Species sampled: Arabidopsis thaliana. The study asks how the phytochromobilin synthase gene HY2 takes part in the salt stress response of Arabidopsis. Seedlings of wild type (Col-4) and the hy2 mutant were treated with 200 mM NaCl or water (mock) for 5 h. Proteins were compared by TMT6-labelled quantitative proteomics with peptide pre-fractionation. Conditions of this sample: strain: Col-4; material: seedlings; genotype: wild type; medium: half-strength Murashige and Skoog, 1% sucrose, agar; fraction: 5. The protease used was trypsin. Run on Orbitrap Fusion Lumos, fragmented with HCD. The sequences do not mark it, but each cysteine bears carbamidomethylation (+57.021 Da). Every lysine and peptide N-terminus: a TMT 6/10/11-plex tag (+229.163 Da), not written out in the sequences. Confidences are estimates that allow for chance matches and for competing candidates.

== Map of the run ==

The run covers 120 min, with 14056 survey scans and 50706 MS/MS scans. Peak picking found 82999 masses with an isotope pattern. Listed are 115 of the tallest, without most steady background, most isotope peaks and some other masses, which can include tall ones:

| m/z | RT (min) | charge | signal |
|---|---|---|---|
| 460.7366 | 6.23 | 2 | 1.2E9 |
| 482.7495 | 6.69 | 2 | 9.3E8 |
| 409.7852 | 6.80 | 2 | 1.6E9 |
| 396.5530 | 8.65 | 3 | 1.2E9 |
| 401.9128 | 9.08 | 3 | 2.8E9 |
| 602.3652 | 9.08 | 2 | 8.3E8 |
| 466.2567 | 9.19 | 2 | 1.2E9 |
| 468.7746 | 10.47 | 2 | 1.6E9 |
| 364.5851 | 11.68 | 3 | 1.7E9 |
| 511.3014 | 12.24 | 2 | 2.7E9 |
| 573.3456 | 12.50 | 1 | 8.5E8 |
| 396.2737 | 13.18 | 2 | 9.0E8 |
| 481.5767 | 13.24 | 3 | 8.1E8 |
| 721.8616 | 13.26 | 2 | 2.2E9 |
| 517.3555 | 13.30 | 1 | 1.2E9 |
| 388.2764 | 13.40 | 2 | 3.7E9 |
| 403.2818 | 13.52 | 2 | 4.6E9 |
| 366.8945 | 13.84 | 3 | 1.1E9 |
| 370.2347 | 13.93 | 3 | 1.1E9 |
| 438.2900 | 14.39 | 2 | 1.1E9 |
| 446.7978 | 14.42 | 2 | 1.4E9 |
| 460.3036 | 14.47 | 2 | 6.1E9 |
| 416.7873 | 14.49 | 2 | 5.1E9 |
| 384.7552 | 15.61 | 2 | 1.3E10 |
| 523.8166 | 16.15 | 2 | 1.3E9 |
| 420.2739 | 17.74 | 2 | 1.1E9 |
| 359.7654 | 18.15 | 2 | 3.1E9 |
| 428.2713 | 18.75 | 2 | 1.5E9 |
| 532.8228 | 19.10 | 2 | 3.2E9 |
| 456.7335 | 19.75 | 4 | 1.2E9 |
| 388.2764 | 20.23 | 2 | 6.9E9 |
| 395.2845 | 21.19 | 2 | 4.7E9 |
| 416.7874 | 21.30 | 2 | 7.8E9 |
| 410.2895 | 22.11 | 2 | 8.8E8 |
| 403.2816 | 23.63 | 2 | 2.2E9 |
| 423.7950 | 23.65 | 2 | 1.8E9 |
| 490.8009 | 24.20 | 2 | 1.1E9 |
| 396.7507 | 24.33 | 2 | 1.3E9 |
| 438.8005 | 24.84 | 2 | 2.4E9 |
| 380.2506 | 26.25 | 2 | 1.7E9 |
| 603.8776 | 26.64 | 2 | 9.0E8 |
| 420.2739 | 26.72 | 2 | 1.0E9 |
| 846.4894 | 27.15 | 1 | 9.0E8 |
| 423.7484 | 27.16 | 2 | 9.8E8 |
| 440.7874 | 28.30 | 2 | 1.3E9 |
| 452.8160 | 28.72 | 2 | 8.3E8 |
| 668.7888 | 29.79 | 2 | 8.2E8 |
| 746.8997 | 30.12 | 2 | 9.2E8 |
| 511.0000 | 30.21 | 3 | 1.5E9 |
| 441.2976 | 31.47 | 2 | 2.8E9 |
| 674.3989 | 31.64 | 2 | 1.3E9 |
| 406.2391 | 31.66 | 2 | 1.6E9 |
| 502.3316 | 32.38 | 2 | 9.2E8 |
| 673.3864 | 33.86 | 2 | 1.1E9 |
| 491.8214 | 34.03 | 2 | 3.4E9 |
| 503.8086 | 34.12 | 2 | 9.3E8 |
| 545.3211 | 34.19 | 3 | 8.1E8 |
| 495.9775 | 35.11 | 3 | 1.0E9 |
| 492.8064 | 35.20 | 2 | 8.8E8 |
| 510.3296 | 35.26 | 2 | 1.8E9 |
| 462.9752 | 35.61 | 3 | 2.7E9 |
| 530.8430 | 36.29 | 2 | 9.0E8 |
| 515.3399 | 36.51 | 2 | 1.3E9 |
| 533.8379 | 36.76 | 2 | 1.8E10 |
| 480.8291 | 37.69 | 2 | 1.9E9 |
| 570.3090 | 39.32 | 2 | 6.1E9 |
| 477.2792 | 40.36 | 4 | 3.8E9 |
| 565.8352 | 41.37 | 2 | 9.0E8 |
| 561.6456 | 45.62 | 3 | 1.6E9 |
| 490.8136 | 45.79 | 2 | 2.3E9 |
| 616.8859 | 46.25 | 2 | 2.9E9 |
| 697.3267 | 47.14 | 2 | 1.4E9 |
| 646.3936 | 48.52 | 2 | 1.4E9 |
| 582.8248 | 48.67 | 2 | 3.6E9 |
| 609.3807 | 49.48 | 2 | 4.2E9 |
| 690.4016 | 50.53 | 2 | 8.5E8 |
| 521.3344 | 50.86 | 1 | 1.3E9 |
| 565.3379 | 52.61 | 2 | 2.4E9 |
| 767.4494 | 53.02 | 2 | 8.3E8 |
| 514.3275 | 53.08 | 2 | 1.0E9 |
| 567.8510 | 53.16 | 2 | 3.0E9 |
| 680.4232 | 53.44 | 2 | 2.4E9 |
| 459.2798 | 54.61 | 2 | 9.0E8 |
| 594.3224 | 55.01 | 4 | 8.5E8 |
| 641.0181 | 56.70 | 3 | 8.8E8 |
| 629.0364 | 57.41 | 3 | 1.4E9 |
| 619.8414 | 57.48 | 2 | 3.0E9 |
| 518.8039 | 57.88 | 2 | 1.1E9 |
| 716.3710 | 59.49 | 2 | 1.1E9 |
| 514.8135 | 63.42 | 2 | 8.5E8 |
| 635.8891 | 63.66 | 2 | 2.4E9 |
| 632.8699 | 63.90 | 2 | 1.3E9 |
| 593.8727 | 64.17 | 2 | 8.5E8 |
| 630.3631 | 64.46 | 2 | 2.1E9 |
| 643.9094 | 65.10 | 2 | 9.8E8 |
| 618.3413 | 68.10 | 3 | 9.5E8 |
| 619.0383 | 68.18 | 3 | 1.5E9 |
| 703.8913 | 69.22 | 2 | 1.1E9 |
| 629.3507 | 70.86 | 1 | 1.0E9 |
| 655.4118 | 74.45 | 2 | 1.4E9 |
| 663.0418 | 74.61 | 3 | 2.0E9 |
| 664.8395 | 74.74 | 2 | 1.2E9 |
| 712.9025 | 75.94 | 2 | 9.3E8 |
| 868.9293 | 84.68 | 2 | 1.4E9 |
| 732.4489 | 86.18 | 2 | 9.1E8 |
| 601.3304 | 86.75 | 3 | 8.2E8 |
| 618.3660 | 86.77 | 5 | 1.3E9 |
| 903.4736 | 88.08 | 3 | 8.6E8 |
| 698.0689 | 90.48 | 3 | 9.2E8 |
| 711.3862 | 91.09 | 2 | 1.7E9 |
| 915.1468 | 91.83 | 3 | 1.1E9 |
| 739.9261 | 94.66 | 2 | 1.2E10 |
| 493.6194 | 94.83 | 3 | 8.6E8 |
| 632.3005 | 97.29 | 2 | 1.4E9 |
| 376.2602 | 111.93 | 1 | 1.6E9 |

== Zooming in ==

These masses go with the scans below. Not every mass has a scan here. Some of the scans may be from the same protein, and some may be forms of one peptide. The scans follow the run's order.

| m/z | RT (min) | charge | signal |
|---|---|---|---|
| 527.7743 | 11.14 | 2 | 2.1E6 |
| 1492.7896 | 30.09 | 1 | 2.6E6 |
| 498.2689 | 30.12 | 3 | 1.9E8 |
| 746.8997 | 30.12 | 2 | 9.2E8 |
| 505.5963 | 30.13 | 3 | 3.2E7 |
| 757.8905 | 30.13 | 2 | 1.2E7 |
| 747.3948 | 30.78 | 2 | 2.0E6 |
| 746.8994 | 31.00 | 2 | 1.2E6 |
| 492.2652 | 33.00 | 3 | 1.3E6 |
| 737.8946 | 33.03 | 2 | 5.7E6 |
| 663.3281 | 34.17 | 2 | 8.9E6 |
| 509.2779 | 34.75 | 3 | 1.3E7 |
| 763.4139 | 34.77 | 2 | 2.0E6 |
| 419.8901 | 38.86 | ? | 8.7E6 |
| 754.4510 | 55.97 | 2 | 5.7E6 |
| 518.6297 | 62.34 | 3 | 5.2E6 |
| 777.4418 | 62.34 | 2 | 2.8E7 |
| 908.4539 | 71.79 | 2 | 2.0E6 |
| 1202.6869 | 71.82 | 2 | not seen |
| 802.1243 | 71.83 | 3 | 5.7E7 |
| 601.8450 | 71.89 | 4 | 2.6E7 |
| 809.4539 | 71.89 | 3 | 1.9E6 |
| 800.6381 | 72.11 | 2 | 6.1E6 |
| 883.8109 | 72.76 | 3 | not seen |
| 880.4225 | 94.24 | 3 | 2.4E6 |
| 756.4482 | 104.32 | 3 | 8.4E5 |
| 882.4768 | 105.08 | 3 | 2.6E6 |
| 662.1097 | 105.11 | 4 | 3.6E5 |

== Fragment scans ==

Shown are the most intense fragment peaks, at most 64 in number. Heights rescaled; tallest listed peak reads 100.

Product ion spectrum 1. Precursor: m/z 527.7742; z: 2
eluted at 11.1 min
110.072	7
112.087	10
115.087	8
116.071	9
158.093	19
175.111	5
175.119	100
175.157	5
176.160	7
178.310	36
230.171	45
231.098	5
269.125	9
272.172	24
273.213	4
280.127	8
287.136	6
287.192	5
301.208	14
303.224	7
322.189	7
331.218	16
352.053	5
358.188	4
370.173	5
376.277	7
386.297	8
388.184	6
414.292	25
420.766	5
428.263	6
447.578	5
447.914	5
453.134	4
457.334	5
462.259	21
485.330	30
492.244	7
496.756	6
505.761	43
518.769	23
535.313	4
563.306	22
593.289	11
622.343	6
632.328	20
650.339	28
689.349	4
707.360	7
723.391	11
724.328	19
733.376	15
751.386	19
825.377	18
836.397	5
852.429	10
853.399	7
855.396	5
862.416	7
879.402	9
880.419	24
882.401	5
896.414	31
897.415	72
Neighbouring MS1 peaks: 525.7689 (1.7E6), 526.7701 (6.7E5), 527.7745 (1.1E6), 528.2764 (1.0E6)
Peak annotations: [(175.119, "y1 +R"), (492.244, "y4 +STE"), (593.289, "y5 +T"), (724.328, "y6 +M"), (331.218, "b1 +T"), (462.259, "b2 +M"), (563.306, "b3 +T"), (650.339, "b4 +S"), (751.386, "b5 +T"), (158.093, "y1-NH3"), (287.136, "y2-NH3"), (388.184, "y3-NH3"), (632.328, "b4-H2O"), (733.376, "b5-H2O"), (862.416, "b6-H2O"), (303.224, "a1"), (535.313, "a3"), (622.343, "a4"), (723.391, "a5"), (518.769, "p-H2O²⁺"), (112.087, "immonium R-NH3"), (230.171, "intact tag")]
Leading candidate: TMTSTER
Confidence: confident
From: Type II inositol polyphosphate 5-phosphatase 15 (IP5P15, Q84W55)

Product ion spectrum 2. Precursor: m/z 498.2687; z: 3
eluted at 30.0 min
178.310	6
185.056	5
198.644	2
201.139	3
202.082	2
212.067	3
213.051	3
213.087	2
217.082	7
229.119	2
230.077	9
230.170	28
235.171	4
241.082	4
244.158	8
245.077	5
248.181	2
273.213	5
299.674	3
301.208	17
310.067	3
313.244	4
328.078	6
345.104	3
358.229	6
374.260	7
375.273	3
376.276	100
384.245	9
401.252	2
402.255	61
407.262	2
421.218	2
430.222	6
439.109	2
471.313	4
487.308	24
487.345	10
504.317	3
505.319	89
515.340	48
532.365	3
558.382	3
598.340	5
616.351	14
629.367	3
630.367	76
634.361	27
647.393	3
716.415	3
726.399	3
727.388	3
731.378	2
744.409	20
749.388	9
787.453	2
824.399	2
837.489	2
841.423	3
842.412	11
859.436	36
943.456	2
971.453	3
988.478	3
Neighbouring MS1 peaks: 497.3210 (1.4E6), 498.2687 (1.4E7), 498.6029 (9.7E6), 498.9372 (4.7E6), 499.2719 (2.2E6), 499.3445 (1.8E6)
Peak annotations: [(376.276, "y1 +K"), (505.319, "y2 +E"), (634.361, "y3 +E"), (749.388, "y4 +D"), (301.208, "b1 +A"), (402.255, "b2 +T"), (515.340, "b3 +L"), (630.367, "b4 +D"), (744.409, "b5 +N"), (859.436, "b6 +D"), (988.478, "b7 +E"), (487.308, "y2-H2O"), (244.158, "y2-H2O²⁺"), (616.351, "y3-H2O"), (731.378, "y4-H2O"), (384.245, "b2-H2O"), (726.399, "b5-H2O"), (727.388, "b5-NH3"), (841.423, "b6-H2O"), (842.412, "b6-NH3"), (971.453, "b7-NH3"), (273.213, "a1"), (374.260, "a2"), (487.345, "a3"), (716.415, "a5"), (202.082, "int DN-CO"), (217.082, "int DE-CO"), (229.119, "int LD"), (230.077, "int DN"), (245.077, "int DE"), (345.104, "int DND"), (230.170, "intact tag")]
Leading candidate: ATLDNDEEK
Confidence: confident
From: Chaperonin 60 subunit beta 1, chloroplastic (CPN60B1, P21240)

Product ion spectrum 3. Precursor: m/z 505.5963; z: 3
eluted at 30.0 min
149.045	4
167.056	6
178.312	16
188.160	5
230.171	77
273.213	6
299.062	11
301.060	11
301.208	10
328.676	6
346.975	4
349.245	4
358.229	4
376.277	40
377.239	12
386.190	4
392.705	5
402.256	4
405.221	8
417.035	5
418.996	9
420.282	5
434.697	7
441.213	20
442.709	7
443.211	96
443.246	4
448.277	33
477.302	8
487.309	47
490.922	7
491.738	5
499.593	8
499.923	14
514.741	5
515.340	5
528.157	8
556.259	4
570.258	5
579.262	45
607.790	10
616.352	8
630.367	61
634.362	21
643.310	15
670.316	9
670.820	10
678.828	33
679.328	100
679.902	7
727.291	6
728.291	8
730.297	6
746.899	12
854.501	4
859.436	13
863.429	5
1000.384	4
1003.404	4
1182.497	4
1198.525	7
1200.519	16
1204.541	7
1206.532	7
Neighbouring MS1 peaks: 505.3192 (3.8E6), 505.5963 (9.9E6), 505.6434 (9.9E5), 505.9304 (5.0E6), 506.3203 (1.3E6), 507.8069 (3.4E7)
Against scan 2, the neutral mass is about 21.98 Da heavier. Shared peaks include that scan's b1, b2, b3, b4, b6 and y1.
Peak annotations: [(376.277, "y1 +K"), (328.676, "y3²⁺ +EE[Cation:Na]"), (386.190, "y4²⁺ +D"), (443.211, "y5²⁺ +N"), (607.790, "y8²⁺ +TLD"), (301.208, "b1 +A"), (402.256, "b2 +T"), (515.340, "b3 +L"), (630.367, "b4 +D"), (859.436, "b6 +ND"), (434.697, "y5-NH3²⁺"), (273.213, "a1"), (499.593, "p-H2O³⁺"), (499.923, "p-NH3³⁺"), (230.171, "intact tag")]
Leading candidate: ATLDNDEEK + a sodium ion in place of a proton (+21.982 Da) (site open)
Confidence: probable
From: Chaperonin 60 subunit beta 1, chloroplastic (CPN60B1, P21240)

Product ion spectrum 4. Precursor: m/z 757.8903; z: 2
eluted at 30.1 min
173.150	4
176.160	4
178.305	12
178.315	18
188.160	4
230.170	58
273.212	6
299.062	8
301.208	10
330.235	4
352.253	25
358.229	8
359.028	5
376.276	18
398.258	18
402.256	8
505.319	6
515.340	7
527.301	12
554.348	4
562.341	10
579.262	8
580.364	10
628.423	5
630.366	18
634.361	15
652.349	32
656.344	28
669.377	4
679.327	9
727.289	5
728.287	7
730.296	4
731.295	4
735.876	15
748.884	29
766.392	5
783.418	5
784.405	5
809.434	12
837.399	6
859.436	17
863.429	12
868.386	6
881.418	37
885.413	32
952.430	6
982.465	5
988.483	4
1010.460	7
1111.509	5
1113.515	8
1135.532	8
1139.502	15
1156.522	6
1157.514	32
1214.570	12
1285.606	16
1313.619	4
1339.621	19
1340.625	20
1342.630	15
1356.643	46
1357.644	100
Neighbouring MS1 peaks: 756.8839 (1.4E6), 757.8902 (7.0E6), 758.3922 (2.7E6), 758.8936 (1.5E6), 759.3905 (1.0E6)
The same neutral mass as scan 3, at another charge and at about the same time. A modification may sit on another residue here, which would move the fragments between the two sites. Recurring here: scan 3's b1, b2, b3, b4 and y1.
Peak annotations: [(376.276, "y1 +K"), (505.319, "y2 +E"), (634.361, "y3 +E"), (885.413, "y5 +ND[Cation:Na]"), (1113.515, "y7 +LD"), (1214.570, "y8 +T"), (301.208, "b1 +A"), (402.256, "b2 +T"), (515.340, "b3 +L"), (630.366, "b4 +D"), (881.418, "b6 +ND[Cation:Na]"), (1010.460, "b7 +E"), (1139.502, "b8 +E"), (868.386, "y5-NH3"), (273.212, "a1"), (982.465, "a7"), (1111.509, "a8"), (748.884, "p-H2O²⁺"), (230.170, "intact tag")]
Leading candidate: ATLDNDEEK, carrying a sodium ion in place of a proton (+21.982 Da) at an undetermined site
Confidence: probable
From: Chaperonin 60 subunit beta 1, chloroplastic (CPN60B1, P21240)

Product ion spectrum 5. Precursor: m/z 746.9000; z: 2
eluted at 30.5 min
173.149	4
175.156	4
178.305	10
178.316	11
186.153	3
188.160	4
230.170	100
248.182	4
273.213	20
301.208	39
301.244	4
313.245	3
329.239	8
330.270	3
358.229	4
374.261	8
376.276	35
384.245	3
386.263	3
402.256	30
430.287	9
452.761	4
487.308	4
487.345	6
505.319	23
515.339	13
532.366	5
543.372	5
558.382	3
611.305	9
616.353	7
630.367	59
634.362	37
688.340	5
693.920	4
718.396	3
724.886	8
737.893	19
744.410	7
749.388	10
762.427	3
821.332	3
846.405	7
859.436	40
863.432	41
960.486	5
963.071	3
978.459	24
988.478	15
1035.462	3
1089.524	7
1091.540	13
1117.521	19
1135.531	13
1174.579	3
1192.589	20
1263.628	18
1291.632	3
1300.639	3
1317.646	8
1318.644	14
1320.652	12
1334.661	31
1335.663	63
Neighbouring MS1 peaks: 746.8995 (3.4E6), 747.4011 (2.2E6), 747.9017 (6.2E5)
The same neutral mass as scan 2, in a different charge state and at about the same time. Recurring here: scan 2's b4, b5, b6, b7, y1, y2, y3 and y4.
Peak annotations: [(376.276, "y1 +K"), (505.319, "y2 +E"), (634.362, "y3 +E"), (749.388, "y4 +D"), (863.432, "y5 +N"), (978.459, "y6 +D"), (1091.540, "y7 +L"), (1192.589, "y8 +T"), (301.208, "b1 +A"), (402.256, "b2 +T"), (515.339, "b3 +L"), (630.367, "b4 +D"), (744.410, "b5 +N"), (859.436, "b6 +D"), (988.478, "b7 +E"), (1117.521, "b8 +E"), (487.308, "y2-H2O"), (616.353, "y3-H2O"), (846.405, "y5-NH3"), (1174.579, "y8-H2O"), (384.245, "b2-H2O"), (273.213, "a1"), (374.261, "a2"), (487.345, "a3"), (960.486, "a7"), (1089.524, "a8"), (737.893, "p-H2O²⁺"), (230.170, "intact tag")]
Leading candidate: ATLDNDEEK
Confidence: confident
From: Chaperonin 60 subunit beta 1, chloroplastic (CPN60B1, P21240)

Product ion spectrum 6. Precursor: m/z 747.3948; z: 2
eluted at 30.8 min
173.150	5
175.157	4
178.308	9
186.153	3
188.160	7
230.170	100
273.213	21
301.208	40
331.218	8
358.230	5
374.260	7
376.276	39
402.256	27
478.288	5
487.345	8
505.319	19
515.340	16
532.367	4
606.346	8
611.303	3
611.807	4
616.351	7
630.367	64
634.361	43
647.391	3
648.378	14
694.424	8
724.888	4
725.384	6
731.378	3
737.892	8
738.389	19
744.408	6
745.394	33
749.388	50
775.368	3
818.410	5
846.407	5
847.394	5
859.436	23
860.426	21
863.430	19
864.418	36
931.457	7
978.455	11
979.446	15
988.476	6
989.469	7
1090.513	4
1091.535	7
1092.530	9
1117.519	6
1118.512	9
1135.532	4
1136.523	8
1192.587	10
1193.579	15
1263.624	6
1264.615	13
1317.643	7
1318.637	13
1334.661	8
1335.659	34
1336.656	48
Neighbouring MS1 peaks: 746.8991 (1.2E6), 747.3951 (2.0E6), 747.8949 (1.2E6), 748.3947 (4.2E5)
Against scan 5, this peptide measures about 0.99 Da heavier. Recurring here: scan 5's b1, b2, b3, b4, y1, y2, y3 and y4. Moved by the same mass: scan 5's b5 to 745.394, b6 to 860.426, b7 to 989.469, b8 to 1118.512, y5 to 864.418.
Peak annotations: [(376.276, "y1 +K"), (505.319, "y2 +E"), (634.361, "y3 +E"), (749.388, "y4 +D"), (864.418, "y5 +N[Deamidated]"), (979.446, "y6 +D"), (1092.530, "y7 +L"), (1193.579, "y8 +T"), (301.208, "b1 +A"), (402.256, "b2 +T"), (515.340, "b3 +L"), (630.367, "b4 +D"), (745.394, "b5 +N[Deamidated]"), (860.426, "b6 +D"), (989.469, "b7 +E"), (1118.512, "b8 +E"), (616.351, "y3-H2O"), (731.378, "y4-H2O"), (846.407, "y5-H2O"), (847.394, "y5-NH3"), (273.213, "a1"), (374.260, "a2"), (487.345, "a3"), (1090.513, "a8"), (738.389, "p-H2O²⁺"), (230.170, "intact tag")]
Leading candidate: ATLDN[Deamidated]DEEK
Confidence: confident
From: Chaperonin 60 subunit beta 1, chloroplastic (CPN60B1, P21240)

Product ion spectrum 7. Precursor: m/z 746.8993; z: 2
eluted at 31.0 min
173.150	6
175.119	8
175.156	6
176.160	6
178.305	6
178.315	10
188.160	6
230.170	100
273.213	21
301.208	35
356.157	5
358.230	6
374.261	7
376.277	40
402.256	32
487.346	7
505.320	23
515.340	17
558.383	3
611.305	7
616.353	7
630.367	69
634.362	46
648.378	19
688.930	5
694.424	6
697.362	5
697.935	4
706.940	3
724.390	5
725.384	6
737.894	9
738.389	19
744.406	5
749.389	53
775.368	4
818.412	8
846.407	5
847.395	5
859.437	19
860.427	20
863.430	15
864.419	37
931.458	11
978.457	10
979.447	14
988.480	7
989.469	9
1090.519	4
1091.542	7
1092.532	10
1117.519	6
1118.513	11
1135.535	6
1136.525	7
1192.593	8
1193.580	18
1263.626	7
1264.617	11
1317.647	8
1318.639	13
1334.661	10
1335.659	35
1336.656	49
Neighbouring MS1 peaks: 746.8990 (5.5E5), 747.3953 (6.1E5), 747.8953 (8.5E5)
The same neutral mass as scan 2, at another charge. The peaks in common include scan 2's b4, b5, b6, b7, y1, y2, y3 and y4.
Peak annotations: [(376.277, "y1 +K"), (505.320, "y2 +E"), (634.362, "y3 +E"), (749.389, "y4 +D"), (863.430, "y5 +N"), (978.457, "y6 +D"), (1091.542, "y7 +L"), (1192.593, "y8 +T"), (301.208, "b1 +A"), (402.256, "b2 +T"), (515.340, "b3 +L"), (630.367, "b4 +D"), (744.406, "b5 +N"), (859.437, "b6 +D"), (988.480, "b7 +E"), (1117.519, "b8 +E"), (616.353, "y3-H2O"), (846.407, "y5-NH3"), (273.213, "a1"), (374.261, "a2"), (487.346, "a3"), (737.894, "p-H2O²⁺"), (738.389, "p-NH3²⁺"), (230.170, "intact tag")]
Leading candidate: ATLDNDEEK
Confidence: confident
From: Chaperonin 60 subunit beta 1, chloroplastic (CPN60B1, P21240)

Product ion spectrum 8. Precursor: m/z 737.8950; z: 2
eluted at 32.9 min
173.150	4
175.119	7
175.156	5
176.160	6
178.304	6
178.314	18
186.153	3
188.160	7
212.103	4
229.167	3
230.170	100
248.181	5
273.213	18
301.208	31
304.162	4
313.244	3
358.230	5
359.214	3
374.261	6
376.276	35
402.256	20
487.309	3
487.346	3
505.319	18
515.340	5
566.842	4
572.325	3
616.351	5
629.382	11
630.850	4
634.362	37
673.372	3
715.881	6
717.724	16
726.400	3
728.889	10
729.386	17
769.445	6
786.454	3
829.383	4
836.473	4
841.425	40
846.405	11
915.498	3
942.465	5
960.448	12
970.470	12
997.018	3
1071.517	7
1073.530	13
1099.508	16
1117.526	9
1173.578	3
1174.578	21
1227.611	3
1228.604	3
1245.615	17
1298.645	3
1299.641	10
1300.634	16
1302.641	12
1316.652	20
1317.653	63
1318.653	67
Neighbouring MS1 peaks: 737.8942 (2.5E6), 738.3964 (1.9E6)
Relative to scan 7, the neutral mass is about 18.01 Da lighter. The peaks in common include scan 7's b1, b2, b3, y1, y2 and y3. Moved by the same mass: that scan's b5 to 726.400, b6 to 841.425, b7 to 970.470, b8 to 1099.508, y6 to 960.448.
Peak annotations: [(376.276, "y1 +K"), (505.319, "y2 +E"), (634.362, "y3 +E"), (960.448, "y6 +D[Dehydrated]ND"), (1073.530, "y7 +L"), (1174.578, "y8 +T"), (301.208, "b1 +A"), (402.256, "b2 +T"), (515.340, "b3 +L"), (726.400, "b5 +D[Dehydrated]N"), (841.425, "b6 +D"), (970.470, "b7 +E"), (1099.508, "b8 +E"), (487.309, "y2-H2O"), (616.351, "y3-H2O"), (846.405, "y5-NH3"), (273.213, "a1"), (374.261, "a2"), (487.346, "a3"), (1071.517, "a8"), (728.889, "p-H2O²⁺"), (729.386, "p-NH3²⁺"), (230.170, "intact tag")]
Leading candidate: ATLD[Dehydrated]NDEEK
Confidence: probable
From: Chaperonin 60 subunit beta 1, chloroplastic (CPN60B1, P21240)

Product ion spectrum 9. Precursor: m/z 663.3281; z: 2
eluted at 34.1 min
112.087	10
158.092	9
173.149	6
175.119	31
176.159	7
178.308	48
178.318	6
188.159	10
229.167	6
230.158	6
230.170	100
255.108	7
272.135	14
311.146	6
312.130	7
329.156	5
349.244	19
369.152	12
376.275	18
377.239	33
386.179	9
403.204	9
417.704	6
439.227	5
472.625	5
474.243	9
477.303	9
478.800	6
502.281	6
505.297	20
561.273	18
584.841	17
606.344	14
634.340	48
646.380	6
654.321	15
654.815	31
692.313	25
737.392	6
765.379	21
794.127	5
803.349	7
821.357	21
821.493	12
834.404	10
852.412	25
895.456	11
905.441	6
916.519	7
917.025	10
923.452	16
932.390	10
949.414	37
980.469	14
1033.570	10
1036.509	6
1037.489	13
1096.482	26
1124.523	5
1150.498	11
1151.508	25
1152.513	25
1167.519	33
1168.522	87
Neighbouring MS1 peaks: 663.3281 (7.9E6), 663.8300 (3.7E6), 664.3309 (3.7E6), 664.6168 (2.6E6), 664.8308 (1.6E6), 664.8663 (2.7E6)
Peak annotations: [(175.119, "y1 +R"), (403.204, "y4 +GGN"), (474.243, "y5 +A"), (561.273, "y6 +S"), (692.313, "y7 +M"), (821.357, "y8 +E"), (949.414, "y9 +Q"), (377.239, "b1 +F"), (505.297, "b2 +Q"), (634.340, "b3 +E"), (765.379, "b4 +M"), (852.412, "b5 +S"), (923.452, "b6 +A"), (980.469, "b7 +G"), (1037.489, "b8 +G"), (158.092, "y1-NH3"), (272.135, "y2-NH3"), (329.156, "y3-NH3"), (386.179, "y4-NH3"), (803.349, "y8-H2O"), (932.390, "y9-NH3"), (834.404, "b5-H2O"), (905.441, "b6-H2O"), (349.244, "a1"), (477.303, "a2"), (606.344, "a3"), (895.456, "a6"), (654.321, "p-H2O²⁺"), (654.815, "p-NH3²⁺"), (112.087, "immonium R-NH3"), (230.170, "intact tag")]
Leading candidate: FQEMSAGGNR
Confidence: confident
From: Btz domain-containing protein (C24_LOCUS1577, A0A5S9UHV7)

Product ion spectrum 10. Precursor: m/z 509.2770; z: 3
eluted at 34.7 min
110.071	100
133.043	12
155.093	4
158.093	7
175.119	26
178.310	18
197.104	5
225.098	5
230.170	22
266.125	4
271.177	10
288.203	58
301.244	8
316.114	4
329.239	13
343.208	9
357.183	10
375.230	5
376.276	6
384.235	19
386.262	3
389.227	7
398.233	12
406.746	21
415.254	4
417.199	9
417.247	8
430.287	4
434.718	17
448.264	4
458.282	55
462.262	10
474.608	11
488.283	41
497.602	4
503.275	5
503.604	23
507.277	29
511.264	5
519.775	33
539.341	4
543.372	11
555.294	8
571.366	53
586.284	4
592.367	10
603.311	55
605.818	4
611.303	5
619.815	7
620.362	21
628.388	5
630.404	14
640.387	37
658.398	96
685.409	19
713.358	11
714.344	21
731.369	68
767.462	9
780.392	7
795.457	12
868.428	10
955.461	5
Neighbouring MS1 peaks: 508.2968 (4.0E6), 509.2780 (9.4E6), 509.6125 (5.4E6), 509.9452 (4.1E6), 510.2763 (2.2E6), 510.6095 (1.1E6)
Peak annotations: [(175.119, "y1 +R"), (288.203, "y2 +L"), (417.247, "y3 +E"), (488.283, "y4 +A"), (603.311, "y5 +D"), (731.369, "y6 +Q"), (868.428, "y7 +H"), (434.718, "y7²⁺"), (955.461, "y8 +S"), (329.239, "b1 +V"), (458.282, "b2 +E"), (571.366, "b3 +L"), (658.398, "b4 +S"), (795.457, "b5 +H"), (398.233, "b5²⁺"), (462.262, "b6²⁺ +Q"), (519.775, "b7²⁺ +D"), (555.294, "b8²⁺ +A"), (619.815, "b9²⁺ +E"), (158.093, "y1-NH3"), (271.177, "y2-NH3"), (586.284, "y5-NH3"), (713.358, "y6-H2O"), (714.344, "y6-NH3"), (357.183, "y6-H2O²⁺"), (640.387, "b4-H2O"), (389.227, "b5-H2O²⁺"), (511.264, "b7-NH3²⁺"), (611.303, "b9-NH3²⁺"), (301.244, "a1"), (430.287, "a2"), (543.372, "a3"), (630.404, "a4"), (767.462, "a5"), (503.275, "p-H2O³⁺"), (503.604, "p-NH3³⁺"), (197.104, "int SH-CO"), (225.098, "int SH"), (266.125, "int HQ"), (316.114, "int DAE"), (110.071, "immonium H"), (230.170, "intact tag")]
Leading candidate: VELSHQDAELR
Confidence: confident
From: Ubiquitin C-terminal hydrolase 13 (UBP13, Q84WU2)

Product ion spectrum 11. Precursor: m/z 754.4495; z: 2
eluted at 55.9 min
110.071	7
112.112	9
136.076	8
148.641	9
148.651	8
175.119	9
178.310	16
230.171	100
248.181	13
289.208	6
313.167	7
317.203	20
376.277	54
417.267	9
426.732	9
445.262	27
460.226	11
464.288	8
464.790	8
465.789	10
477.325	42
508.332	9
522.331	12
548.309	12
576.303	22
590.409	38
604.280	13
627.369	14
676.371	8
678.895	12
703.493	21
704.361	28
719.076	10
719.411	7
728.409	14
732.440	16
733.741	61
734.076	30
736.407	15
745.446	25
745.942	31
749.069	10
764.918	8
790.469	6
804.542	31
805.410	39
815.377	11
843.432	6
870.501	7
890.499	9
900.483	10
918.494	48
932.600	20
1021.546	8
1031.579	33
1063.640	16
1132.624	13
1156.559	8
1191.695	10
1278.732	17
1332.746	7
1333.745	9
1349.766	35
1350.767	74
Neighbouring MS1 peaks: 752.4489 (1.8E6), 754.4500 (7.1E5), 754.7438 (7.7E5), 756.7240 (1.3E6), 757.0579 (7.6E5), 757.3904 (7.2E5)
Peak annotations: [(376.277, "y1 +K"), (477.325, "y2 +T"), (590.409, "y3 +I"), (703.493, "y4 +I"), (804.542, "y5 +T"), (932.600, "y6 +Q"), (1063.640, "y7 +M"), (1191.695, "y8 +Q"), (317.203, "b1 +S"), (445.262, "b2 +Q"), (576.303, "b3 +M"), (704.361, "b4 +Q"), (805.410, "b5 +T"), (918.494, "b6 +I"), (1031.579, "b7 +I"), (1132.624, "b8 +T"), (900.483, "b6-H2O"), (289.208, "a1"), (417.267, "a2"), (548.309, "a3"), (676.371, "a4"), (890.499, "a6"), (745.446, "p-H2O²⁺"), (745.942, "p-NH3²⁺"), (230.171, "intact tag")]
Leading candidate: SQMQTIITK
Confidence: confident
From: Protein TAB2 homolog, chloroplastic (ATAB2, Q9SFB3)

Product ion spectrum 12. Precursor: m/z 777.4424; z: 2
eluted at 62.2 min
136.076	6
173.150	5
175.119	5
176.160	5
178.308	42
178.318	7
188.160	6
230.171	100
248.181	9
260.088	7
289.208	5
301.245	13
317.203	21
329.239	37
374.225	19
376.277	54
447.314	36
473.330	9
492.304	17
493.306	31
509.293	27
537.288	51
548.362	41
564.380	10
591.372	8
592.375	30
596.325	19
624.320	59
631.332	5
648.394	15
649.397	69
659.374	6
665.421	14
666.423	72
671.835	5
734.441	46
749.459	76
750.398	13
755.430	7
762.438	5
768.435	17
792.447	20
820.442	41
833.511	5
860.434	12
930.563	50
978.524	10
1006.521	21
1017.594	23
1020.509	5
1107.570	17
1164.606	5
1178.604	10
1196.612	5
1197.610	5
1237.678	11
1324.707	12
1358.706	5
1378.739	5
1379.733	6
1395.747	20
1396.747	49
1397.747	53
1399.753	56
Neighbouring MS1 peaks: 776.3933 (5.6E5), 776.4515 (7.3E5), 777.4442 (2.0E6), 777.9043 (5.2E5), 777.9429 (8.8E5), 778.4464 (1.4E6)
Peak annotations: [(376.277, "y1 +K"), (447.314, "y2 +A"), (548.362, "y3 +T"), (734.441, "y4 +W"), (833.511, "y5 +V"), (930.563, "y6 +P"), (1017.594, "y7 +S"), (1237.678, "y9 +GY"), (317.203, "b1 +S"), (374.225, "b2 +G"), (537.288, "b3 +Y"), (624.320, "b4 +S"), (820.442, "b6 +PV"), (1006.521, "b7 +W"), (1107.570, "b8 +T"), (1178.604, "b9 +A"), (289.208, "a1"), (596.325, "a4"), (792.447, "a6"), (978.524, "a7"), (768.435, "p-H2O²⁺"), (136.076, "immonium Y"), (230.171, "intact tag")]
Leading candidate: SGYSPVWTAK
Confidence: confident
From: Btz domain-containing protein (C24_LOCUS1577, A0A5S9UHV7)

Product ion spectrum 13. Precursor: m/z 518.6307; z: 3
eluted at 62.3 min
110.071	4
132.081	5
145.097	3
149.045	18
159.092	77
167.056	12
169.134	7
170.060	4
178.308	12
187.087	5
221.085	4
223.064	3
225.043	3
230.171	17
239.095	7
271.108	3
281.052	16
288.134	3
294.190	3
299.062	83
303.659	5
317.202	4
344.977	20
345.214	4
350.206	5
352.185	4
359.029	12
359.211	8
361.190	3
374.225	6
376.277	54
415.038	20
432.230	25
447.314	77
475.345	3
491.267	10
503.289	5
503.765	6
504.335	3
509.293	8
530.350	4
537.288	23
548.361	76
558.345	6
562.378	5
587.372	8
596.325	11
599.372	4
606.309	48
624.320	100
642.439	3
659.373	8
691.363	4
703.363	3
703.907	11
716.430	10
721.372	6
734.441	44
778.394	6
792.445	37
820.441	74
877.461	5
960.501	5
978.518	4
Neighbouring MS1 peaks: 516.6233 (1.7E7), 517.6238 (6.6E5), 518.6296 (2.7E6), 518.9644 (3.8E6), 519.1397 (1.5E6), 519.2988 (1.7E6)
The same neutral mass as scan 12, in a different charge state and at about the same time. Shared peaks include that scan's b2, b3, b4, b6, y1, y2, y3 and y4.
Peak annotations: [(376.277, "y1 +K"), (447.314, "y2 +A"), (548.361, "y3 +T"), (734.441, "y4 +W"), (317.202, "b1 +S"), (374.225, "b2 +G"), (537.288, "b3 +Y"), (624.320, "b4 +S"), (721.372, "b5 +P"), (820.441, "b6 +V"), (530.350, "y3-H2O"), (716.430, "y4-H2O"), (359.211, "y4-NH3²⁺"), (606.309, "b4-H2O"), (703.363, "b5-H2O"), (596.325, "a4"), (792.445, "a6"), (288.134, "int WT"), (159.092, "immonium W"), (230.171, "intact tag")]
Leading candidate: SGYSPVWTAK
Confidence: confident
From: Btz domain-containing protein (C24_LOCUS1577, A0A5S9UHV7)

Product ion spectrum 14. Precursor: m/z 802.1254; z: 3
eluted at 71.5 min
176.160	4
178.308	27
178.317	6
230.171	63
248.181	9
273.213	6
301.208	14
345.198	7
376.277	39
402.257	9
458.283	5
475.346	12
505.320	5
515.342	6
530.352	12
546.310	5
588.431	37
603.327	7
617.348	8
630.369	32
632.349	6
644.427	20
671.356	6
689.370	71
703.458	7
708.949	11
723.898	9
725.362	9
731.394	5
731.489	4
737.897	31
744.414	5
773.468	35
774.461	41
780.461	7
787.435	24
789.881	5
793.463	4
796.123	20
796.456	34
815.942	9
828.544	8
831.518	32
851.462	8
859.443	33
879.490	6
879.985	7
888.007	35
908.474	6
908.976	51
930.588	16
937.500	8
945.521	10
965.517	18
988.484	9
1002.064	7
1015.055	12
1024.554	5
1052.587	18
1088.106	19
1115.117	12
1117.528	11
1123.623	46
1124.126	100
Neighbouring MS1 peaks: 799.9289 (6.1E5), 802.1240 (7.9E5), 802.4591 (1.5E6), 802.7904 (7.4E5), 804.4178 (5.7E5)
Compared with scan 5, the neutral mass is about 911.57 Da heavier. Shared peaks include that scan's b2, b3, b4, b5, b6, b7, b8 and y1.
Peak annotations: [(376.277, "y1 +K"), (475.346, "y2 +V"), (588.431, "y3 +I"), (703.458, "y4 +D"), (831.518, "y6 +GA"), (930.588, "y7 +V"), (644.427, "y8²⁺ +K"), (708.949, "y9²⁺ +E"), (773.468, "y10²⁺ +E"), (888.007, "y12²⁺ +ND"), (945.521, "y13²⁺ +D"), (1002.064, "y14²⁺ +L"), (1052.587, "y15²⁺ +T"), (301.208, "b1 +A"), (402.257, "b2 +T"), (515.342, "b3 +L"), (630.369, "b4 +D"), (744.414, "b5 +N"), (859.443, "b6 +D"), (988.484, "b7 +E"), (1117.528, "b8 +E"), (737.897, "b9²⁺ +K"), (787.435, "b10²⁺ +V"), (815.942, "b11²⁺ +G"), (851.462, "b12²⁺ +A"), (908.976, "b13²⁺ +D"), (965.517, "b14²⁺ +I"), (1015.055, "b15²⁺ +V"), (879.490, "y12-NH3²⁺"), (273.213, "a1"), (796.123, "p-H2O³⁺"), (796.456, "p-NH3³⁺"), (230.171, "intact tag"), (879.985, "y12-NH3²⁺+i")]
Leading candidate: ATLDNDEEKVGADIVK
Confidence: confident
From: Chaperonin 60 subunit beta 1, chloroplastic (CPN60B1, P21240)

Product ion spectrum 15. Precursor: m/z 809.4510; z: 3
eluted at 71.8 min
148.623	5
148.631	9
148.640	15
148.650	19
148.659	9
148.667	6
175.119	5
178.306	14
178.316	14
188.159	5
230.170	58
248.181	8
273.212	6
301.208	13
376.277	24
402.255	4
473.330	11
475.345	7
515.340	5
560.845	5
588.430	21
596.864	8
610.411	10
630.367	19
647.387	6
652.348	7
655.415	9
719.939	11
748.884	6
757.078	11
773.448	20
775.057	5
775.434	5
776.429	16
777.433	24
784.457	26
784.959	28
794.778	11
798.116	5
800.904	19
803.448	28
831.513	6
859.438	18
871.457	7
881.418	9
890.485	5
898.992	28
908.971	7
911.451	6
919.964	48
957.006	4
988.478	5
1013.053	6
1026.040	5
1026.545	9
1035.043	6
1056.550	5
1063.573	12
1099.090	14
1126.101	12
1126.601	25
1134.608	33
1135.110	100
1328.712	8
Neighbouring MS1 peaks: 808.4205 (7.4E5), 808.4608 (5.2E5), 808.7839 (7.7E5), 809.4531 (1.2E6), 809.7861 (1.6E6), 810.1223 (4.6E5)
Relative to scan 14, the neutral mass is about 21.98 Da heavier. The peaks in common include that scan's b3, b4, b6, b7, y1, y2, y3 and y6. Moved by the same mass, divided by the ion's charge: that scan's b9²⁺ to 748.884, b13²⁺ to 919.964, b15²⁺ to 1026.040, y9²⁺ to 719.939, y10²⁺ to 784.457.
Peak annotations: [(376.277, "y1 +K"), (475.345, "y2 +V"), (588.430, "y3 +I"), (831.513, "y6 +GAD"), (719.939, "y9²⁺ +E[Cation:Na]KV"), (784.457, "y10²⁺ +E"), (898.992, "y12²⁺ +ND"), (1013.053, "y14²⁺ +LD"), (1063.573, "y15²⁺ +T"), (301.208, "b1 +A"), (402.255, "b2 +T"), (515.340, "b3 +L"), (630.367, "b4 +D"), (859.438, "b6 +ND"), (988.478, "b7 +E"), (748.884, "b9²⁺ +E[Cation:Na]K"), (919.964, "b13²⁺"), (1026.040, "b15²⁺ +IV"), (890.485, "y12-NH3²⁺"), (911.451, "b13-NH3²⁺"), (273.212, "a1"), (803.448, "p-H2O³⁺"), (230.170, "intact tag"), (784.959, "y10²⁺+i"), (1026.545, "b15²⁺+i")]
Leading candidate: ATLDNDEEKVGADIVK with a sodium ion in place of a proton (+21.982 Da) (unlocalised)
Confidence: probable
From: Chaperonin 60 subunit beta 1, chloroplastic (CPN60B1, P21240)

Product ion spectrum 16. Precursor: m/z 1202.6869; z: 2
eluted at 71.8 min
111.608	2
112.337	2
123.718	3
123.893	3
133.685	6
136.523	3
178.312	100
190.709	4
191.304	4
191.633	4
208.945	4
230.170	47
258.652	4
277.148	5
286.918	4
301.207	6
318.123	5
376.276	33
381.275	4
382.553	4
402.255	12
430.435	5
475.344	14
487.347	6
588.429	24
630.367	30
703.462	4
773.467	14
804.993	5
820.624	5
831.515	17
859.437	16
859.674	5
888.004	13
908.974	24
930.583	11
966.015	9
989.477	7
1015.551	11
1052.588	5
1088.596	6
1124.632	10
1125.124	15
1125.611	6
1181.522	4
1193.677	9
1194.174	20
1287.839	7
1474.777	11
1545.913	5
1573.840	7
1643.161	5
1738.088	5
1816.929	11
Same neutral mass as scan 14, in a different charge state and at about the same time. The peaks in common include scan 14's y2, y3, y4, y6, y7, y10²⁺, y12²⁺ and y15²⁺.
Peak annotations: [(376.276, "y1 +K"), (475.344, "y2 +V"), (588.429, "y3 +I"), (703.462, "y4 +D"), (831.515, "y6 +GA"), (930.583, "y7 +V"), (1287.839, "y8 +K"), (1545.913, "y10 +EE"), (773.467, "y10²⁺"), (888.004, "y12²⁺ +ND"), (1052.588, "y15²⁺ +TLD"), (301.207, "b1 +A"), (402.255, "b2 +T"), (630.367, "b4 +LD"), (859.437, "b6 +ND"), (1474.777, "b9 +EEK"), (1573.840, "b10 +V"), (1816.929, "b13 +GAD"), (908.974, "b13²⁺"), (487.347, "a3"), (1193.677, "p-H2O²⁺"), (1194.174, "p-NH3²⁺"), (230.170, "intact tag")]
Leading candidate: ATLDNDEEKVGADIVK
Confidence: confident
From: Chaperonin 60 subunit beta 1, chloroplastic (CPN60B1, P21240)

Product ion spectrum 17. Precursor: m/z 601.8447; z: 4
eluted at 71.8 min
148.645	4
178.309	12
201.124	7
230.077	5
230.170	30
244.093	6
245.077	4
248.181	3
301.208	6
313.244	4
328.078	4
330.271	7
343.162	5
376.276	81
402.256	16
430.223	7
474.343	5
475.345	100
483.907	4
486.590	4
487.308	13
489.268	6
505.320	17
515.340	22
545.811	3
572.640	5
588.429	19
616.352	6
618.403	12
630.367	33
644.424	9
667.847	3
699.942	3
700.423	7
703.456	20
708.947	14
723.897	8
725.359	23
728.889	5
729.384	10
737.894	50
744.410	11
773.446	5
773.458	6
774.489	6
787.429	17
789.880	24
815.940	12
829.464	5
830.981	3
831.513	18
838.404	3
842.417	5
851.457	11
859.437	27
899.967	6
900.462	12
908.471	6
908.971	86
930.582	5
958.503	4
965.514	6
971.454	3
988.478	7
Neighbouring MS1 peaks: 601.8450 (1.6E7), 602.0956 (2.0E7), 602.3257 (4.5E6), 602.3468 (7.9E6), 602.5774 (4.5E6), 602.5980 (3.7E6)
The same neutral mass as scan 14, in a different charge state and at about the same time. The peaks in common include scan 14's y1, y2, y3, y4, y6, y7, y8²⁺ and y9²⁺.
Peak annotations: [(376.276, "y1 +K"), (475.345, "y2 +V"), (588.429, "y3 +I"), (703.456, "y4 +D"), (774.489, "y5 +A"), (831.513, "y6 +G"), (930.582, "y7 +V"), (644.424, "y8²⁺ +K"), (708.947, "y9²⁺ +E"), (830.981, "y11²⁺ +DE"), (301.208, "b1 +A"), (402.256, "b2 +T"), (515.340, "b3 +L"), (630.367, "b4 +D"), (744.410, "b5 +N"), (859.437, "b6 +D"), (988.478, "b7 +E"), (737.894, "b9²⁺ +EK"), (787.429, "b10²⁺ +V"), (815.940, "b11²⁺ +G"), (851.457, "b12²⁺ +A"), (908.971, "b13²⁺ +D"), (965.514, "b14²⁺ +I"), (699.942, "y9-H2O²⁺"), (842.417, "b6-NH3"), (971.454, "b7-NH3"), (728.889, "b9-H2O²⁺"), (729.384, "b9-NH3²⁺"), (899.967, "b13-H2O²⁺"), (900.462, "b13-NH3²⁺"), (230.077, "int DN"), (244.093, "int GAD"), (245.077, "int DE"), (343.162, "int LDN"), (487.308, "int EK"), (616.352, "int EEK"), (230.170, "intact tag")]
Leading candidate: ATLDNDEEKVGADIVK
Confidence: confident
From: Chaperonin 60 subunit beta 1, chloroplastic (CPN60B1, P21240)

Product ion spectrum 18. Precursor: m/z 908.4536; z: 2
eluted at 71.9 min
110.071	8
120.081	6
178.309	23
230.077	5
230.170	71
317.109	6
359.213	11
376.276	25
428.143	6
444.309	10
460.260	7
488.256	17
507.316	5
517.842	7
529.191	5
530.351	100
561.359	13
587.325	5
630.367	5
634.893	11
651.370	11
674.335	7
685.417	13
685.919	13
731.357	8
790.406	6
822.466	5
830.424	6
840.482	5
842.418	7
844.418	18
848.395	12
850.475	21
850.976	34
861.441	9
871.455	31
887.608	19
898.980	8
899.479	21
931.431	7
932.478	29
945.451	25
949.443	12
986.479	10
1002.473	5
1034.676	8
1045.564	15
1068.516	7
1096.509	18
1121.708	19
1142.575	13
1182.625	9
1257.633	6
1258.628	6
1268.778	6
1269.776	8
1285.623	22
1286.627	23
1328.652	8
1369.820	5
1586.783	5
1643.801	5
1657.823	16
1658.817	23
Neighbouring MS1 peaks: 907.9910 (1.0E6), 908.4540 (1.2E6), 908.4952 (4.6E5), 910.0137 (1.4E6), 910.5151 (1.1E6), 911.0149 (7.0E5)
Peak annotations: [(376.276, "y1 +K"), (507.316, "y2 +M"), (651.370, "y4 +GS"), (871.455, "y6 +GY"), (986.479, "y7 +D"), (1142.575, "y9 +GV"), (1328.652, "y10 +W"), (359.213, "b1 +E"), (488.256, "b2 +E"), (674.335, "b3 +W"), (731.357, "b4 +G"), (830.424, "b5 +V"), (945.451, "b6 +D"), (1002.473, "b7 +G"), (1068.516, "y8-NH3"), (460.260, "a2"), (230.170, "intact tag")]
Leading candidate: EEWGVDGYGSMK
Confidence: confident
From: PRLI-interacting factor A (At5g19900, A0A384LM88)

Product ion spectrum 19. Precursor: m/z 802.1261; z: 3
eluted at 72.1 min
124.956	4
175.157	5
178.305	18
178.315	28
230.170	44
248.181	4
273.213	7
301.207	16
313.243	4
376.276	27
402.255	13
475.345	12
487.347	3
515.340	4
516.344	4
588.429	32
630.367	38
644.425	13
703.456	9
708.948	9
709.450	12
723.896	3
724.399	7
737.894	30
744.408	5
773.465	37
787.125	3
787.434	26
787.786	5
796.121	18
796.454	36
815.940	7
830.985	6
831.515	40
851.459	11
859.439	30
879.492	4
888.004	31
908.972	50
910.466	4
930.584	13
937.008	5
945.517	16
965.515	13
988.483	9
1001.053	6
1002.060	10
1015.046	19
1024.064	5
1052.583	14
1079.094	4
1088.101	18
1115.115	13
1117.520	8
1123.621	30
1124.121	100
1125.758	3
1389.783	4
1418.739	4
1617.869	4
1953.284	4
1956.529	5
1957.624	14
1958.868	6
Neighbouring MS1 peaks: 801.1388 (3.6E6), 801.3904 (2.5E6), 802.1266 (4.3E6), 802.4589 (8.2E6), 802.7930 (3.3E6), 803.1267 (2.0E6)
The same precursor as scan 14. The peaks in common include that scan's y7, y8²⁺, y9²⁺, y10²⁺, y12²⁺, y13²⁺, y14²⁺ and y15²⁺.
Peak annotations: [(376.276, "y1 +K"), (475.345, "y2 +V"), (588.429, "y3 +I"), (703.456, "y4 +D"), (831.515, "y6 +GA"), (930.584, "y7 +V"), (644.425, "y8²⁺ +K"), (708.948, "y9²⁺ +E"), (773.465, "y10²⁺ +E"), (830.985, "y11²⁺ +D"), (888.004, "y12²⁺ +N"), (945.517, "y13²⁺ +D"), (1002.060, "y14²⁺ +L"), (1052.583, "y15²⁺ +T"), (301.207, "b1 +A"), (402.255, "b2 +T"), (515.340, "b3 +L"), (630.367, "b4 +D"), (744.408, "b5 +N"), (859.439, "b6 +D"), (988.483, "b7 +E"), (1117.520, "b8 +E"), (737.894, "b9²⁺ +K"), (787.434, "b10²⁺ +V"), (815.940, "b11²⁺ +G"), (851.459, "b12²⁺ +A"), (908.972, "b13²⁺ +D"), (965.515, "b14²⁺ +I"), (1015.046, "b15²⁺ +V"), (879.492, "y12-NH3²⁺"), (937.008, "y13-NH3²⁺"), (273.213, "a1"), (487.347, "a3"), (796.121, "p-H2O³⁺"), (796.454, "p-NH3³⁺"), (230.170, "intact tag"), (709.450, "y9²⁺+i")]
Leading candidate: ATLDNDEEKVGADIVK
Confidence: confident
From: Chaperonin 60 subunit beta 1, chloroplastic (CPN60B1, P21240)

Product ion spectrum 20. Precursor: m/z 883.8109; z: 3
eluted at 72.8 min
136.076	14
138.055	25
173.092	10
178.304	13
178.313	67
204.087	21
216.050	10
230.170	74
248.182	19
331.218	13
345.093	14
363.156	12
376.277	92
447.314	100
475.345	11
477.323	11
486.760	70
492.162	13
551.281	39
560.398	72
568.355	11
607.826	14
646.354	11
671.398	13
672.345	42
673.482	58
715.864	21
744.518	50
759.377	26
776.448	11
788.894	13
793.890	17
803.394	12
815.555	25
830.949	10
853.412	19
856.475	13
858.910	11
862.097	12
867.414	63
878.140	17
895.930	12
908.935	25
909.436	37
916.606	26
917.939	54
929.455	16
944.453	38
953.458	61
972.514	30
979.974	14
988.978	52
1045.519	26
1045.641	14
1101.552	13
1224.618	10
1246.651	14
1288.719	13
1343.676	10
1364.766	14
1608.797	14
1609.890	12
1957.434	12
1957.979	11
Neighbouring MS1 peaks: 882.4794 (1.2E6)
Peak annotations: [(376.277, "y1 +K"), (447.314, "y2 +A"), (560.398, "y3 +I"), (673.482, "y4 +L"), (744.518, "y5 +A"), (815.555, "y6 +A"), (916.606, "y7 +T"), (1045.641, "y8 +E"), (972.514, "b6"), (486.760, "b6²⁺"), (1101.552, "b7 +E"), (551.281, "b7²⁺"), (607.826, "b8²⁺ +I"), (1343.676, "b9 +E"), (672.345, "b9²⁺"), (715.864, "b10²⁺ +S"), (759.377, "b11²⁺ +S"), (867.414, "b13²⁺ +SE"), (917.939, "b14²⁺ +T"), (953.458, "b15²⁺ +A"), (988.978, "b16²⁺ +A"), (1045.519, "b17²⁺ +L"), (830.949, "y14-NH3²⁺"), (646.354, "b3-NH3"), (793.890, "b12-H2O²⁺"), (908.935, "b14-H2O²⁺"), (944.453, "b15-H2O²⁺"), (979.974, "b16-H2O²⁺"), (878.140, "p-NH3³⁺"), (173.092, "int TA"), (136.076, "immonium Y"), (230.170, "intact tag"), (909.436, "b14-H2O²⁺+i")]
Leading candidate: NRYPPDEIESSSETAALIAK
Confidence: confident
From: Btz domain-containing protein (C24_LOCUS1577, A0A5S9UHV7)

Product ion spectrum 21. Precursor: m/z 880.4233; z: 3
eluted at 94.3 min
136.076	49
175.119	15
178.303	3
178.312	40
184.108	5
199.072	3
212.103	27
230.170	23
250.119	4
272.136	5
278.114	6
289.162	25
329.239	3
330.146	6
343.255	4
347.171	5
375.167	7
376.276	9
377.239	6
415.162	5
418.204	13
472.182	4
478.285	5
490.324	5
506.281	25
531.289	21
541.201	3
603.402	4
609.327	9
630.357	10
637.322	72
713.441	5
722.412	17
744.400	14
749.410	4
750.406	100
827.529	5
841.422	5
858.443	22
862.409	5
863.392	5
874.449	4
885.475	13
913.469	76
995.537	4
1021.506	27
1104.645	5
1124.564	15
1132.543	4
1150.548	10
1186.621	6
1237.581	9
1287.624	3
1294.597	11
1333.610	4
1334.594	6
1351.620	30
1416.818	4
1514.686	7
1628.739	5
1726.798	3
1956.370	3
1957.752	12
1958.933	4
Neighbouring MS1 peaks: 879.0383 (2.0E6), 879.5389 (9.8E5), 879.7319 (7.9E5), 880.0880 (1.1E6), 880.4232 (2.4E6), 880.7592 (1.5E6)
Peak annotations: [(175.119, "y1 +R"), (289.162, "y2 +N"), (418.204, "y3 +E"), (531.289, "y4 +L"), (630.357, "y5 +V"), (744.400, "y6 +N"), (858.443, "y7 +N"), (1021.506, "y8 +Y"), (1150.548, "y9 +E"), (1237.581, "y10 +S"), (1294.597, "y11 +G"), (1351.620, "y12 +G"), (1514.686, "y13 +Y"), (1628.739, "y14 +N"), (863.392, "y15²⁺ +P"), (377.239, "b1 +F"), (506.281, "b2 +E"), (637.322, "b3 +M"), (750.406, "b4 +I"), (913.469, "b5 +Y"), (1124.564, "b7 +PN"), (1287.624, "b8 +Y"), (272.136, "y2-NH3"), (841.422, "y7-NH3"), (1132.543, "y9-H2O"), (1333.610, "y12-H2O"), (1334.594, "y12-NH3"), (478.285, "a2"), (609.327, "a3"), (722.412, "a4"), (885.475, "a5"), (184.108, "int PN-CO"), (212.103, "int PN"), (250.119, "int NY-CO"), (278.114, "int NY"), (375.167, "int YPN"), (136.076, "immonium Y"), (230.170, "intact tag")]
Leading candidate: FEMIYPNYGGSEYNNVLENR picked at isotope +1
Confidence: confident
From: PRLI-interacting factor A (At5g19900, A0A384LM88)

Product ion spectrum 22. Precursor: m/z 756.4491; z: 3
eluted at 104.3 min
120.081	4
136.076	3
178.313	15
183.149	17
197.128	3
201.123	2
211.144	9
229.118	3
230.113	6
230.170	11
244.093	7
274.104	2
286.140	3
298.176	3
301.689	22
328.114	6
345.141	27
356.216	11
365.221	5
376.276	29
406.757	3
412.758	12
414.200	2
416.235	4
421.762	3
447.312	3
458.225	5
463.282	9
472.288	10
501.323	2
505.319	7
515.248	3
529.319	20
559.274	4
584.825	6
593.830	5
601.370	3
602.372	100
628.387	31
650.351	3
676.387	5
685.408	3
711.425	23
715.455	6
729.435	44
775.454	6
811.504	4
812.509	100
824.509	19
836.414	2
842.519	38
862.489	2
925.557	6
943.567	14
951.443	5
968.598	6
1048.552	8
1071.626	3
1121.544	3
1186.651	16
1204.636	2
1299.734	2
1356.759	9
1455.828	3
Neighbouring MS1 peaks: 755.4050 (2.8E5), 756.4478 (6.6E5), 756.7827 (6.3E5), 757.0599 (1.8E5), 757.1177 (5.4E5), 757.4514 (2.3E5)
Peak annotations: [(376.276, "y1 +K"), (505.319, "y2 +E"), (602.372, "y3 +P"), (301.689, "y3²⁺"), (715.455, "y4 +L"), (812.509, "y5 +P"), (406.757, "y5²⁺"), (968.598, "y7 +GV"), (416.235, "b2 +DA"), (529.319, "b3 +I"), (628.387, "b4 +V"), (729.435, "b5 +T"), (842.519, "b6 +I"), (943.567, "b7 +T"), (1071.626, "b8 +Q"), (1186.651, "b9 +D"), (1299.734, "b10 +L"), (1356.759, "b11 +G"), (1455.828, "b12 +V"), (711.425, "b5-H2O"), (824.509, "b6-H2O"), (925.557, "b7-H2O"), (501.323, "a3"), (183.149, "int PL-CO"), (197.128, "int VP"), (201.123, "int VT"), (211.144, "int PL"), (229.118, "int DL"), (230.113, "int TQ"), (244.093, "int QD"), (286.140, "int DLG"), (345.141, "int TQD"), (414.200, "int QDLG"), (458.225, "int ITQD"), (230.170, "intact tag")]
Leading candidate: DAIVTITQDLGVPLPEK
Confidence: confident
From: Protein TAB2 homolog, chloroplastic (ATAB2, Q9SFB3)

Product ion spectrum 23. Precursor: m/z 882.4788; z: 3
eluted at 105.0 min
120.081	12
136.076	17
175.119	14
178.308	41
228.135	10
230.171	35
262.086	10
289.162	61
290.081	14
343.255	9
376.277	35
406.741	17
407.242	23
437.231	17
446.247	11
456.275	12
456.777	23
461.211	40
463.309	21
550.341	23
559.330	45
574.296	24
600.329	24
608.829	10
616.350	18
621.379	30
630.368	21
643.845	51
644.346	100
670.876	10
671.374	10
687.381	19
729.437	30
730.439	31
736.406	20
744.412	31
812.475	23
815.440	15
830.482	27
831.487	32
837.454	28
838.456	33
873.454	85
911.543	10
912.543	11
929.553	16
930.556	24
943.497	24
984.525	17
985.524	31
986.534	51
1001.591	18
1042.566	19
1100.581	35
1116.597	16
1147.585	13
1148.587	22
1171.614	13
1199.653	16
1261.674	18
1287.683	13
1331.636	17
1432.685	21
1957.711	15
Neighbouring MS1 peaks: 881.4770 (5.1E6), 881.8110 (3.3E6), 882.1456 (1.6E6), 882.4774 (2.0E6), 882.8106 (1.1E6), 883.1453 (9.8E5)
Peak annotations: [(376.277, "y1 +K"), (463.309, "y2 +S"), (550.341, "y3 +S"), (621.379, "y4 +A"), (736.406, "y5 +D"), (837.454, "y6 +T"), (984.525, "y7 +F"), (1147.585, "y8 +Y"), (574.296, "y8²⁺"), (343.255, "b1 +L"), (559.330, "b3 +TD"), (630.368, "b4 +A"), (729.437, "b5 +V"), (830.482, "b6 +T"), (929.553, "b7 +V"), (671.374, "y10-H2O²⁺"), (812.475, "b6-H2O"), (911.543, "b7-H2O"), (120.081, "immonium F"), (136.076, "immonium Y"), (230.171, "intact tag"), (912.543, "b7-H2O+i")]
Leading candidate: LTDAVTVADNGVLYFTDASSK
Confidence: confident
From: Protein STRICTOSIDINE SYNTHASE-LIKE 4 (SSL4, Q9SD07)

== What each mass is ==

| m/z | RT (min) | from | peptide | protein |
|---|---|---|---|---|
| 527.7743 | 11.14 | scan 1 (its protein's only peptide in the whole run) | TMTSTER | IP5P15 (rests on one peptide) |
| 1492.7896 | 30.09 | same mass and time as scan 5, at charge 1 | ATLDNDEEK | CPN60B1 |
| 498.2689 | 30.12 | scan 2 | ATLDNDEEK | CPN60B1 |
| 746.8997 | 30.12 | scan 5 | ATLDNDEEK | CPN60B1 |
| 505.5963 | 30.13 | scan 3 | ATLDNDEEK with a sodium ion in place of a proton (+21.982 Da); the site is not settled | CPN60B1 |
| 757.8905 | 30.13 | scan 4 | ATLDNDEEK, carrying a sodium ion in place of a proton (+21.982 Da) at an undetermined site | CPN60B1 |
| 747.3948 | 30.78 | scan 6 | ATLDN[Deamidated]DEEK | CPN60B1 |
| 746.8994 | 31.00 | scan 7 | ATLDNDEEK | CPN60B1 |
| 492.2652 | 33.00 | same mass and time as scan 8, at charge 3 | ATLD[Dehydrated]NDEEK | CPN60B1 |
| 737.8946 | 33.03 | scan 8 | ATLD[Dehydrated]NDEEK | CPN60B1 |
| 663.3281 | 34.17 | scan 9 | FQEMSAGGNR | Btz domain-containing protein (A0A5S9UHV7) |
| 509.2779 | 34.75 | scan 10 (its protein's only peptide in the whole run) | VELSHQDAELR | UBP13 (rests on one peptide) |
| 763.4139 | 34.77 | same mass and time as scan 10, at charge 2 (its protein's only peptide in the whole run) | VELSHQDAELR | UBP13 (rests on one peptide) |
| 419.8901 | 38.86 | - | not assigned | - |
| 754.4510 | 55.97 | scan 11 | SQMQTIITK | ATAB2 |
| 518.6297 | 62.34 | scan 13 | SGYSPVWTAK | Btz domain-containing protein (A0A5S9UHV7) |
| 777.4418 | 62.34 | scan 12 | SGYSPVWTAK | Btz domain-containing protein (A0A5S9UHV7) |
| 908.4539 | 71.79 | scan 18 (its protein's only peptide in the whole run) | EEWGVDGYGSMK | PRLI-interacting factor A (A0A384LM88) (rests on one peptide) |
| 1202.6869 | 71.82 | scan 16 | ATLDNDEEKVGADIVK | CPN60B1 |
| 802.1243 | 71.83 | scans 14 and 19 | ATLDNDEEKVGADIVK | CPN60B1 |
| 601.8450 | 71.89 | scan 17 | ATLDNDEEKVGADIVK | CPN60B1 |
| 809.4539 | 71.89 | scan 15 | ATLDNDEEKVGADIVK and a sodium ion in place of a proton (+21.982 Da), position not fixed by the fragments | CPN60B1 |
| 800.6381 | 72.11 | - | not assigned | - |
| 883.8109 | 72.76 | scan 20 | NRYPPDEIESSSETAALIAK | Btz domain-containing protein (A0A5S9UHV7) |
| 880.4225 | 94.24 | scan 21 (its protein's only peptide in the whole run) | FEMIYPNYGGSEYNNVLENR picked at isotope +1 | PRLI-interacting factor A (A0A384LM88) (rests on one peptide) |
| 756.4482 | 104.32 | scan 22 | DAIVTITQDLGVPLPEK | ATAB2 |
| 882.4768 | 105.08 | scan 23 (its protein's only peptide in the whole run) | LTDAVTVADNGVLYFTDASSK | SSL4 (rests on one peptide) |
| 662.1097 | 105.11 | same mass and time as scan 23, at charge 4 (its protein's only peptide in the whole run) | LTDAVTVADNGVLYFTDASSK | SSL4 (rests on one peptide) |

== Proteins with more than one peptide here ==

- Scans 2, 3, 4, 5, 6, 7, 8, 14, 15, 16, 17 and 19: 2 peptides of Chaperonin 60 subunit beta 1, chloroplastic (CPN60B1, P21240). These scans cover residues 485-500 of its 600 residues.
- Scans 9, 12, 13 and 20: 3 peptides of Btz domain-containing protein (C24_LOCUS1577, A0A5S9UHV7). These scans cover residues 124-133, 325-334 and 407-426 of its 619 residues.
- Scans 11 and 22: 2 peptides of Protein TAB2 homolog, chloroplastic (ATAB2, Q9SFB3). These scans cover residues 139-155 and 161-169 of its 374 residues.
- Scans 18 and 21: 2 peptides of PRLI-interacting factor A (At5g19900, A0A384LM88). These scans cover residues 234-245 and 292-311 of its 494 residues.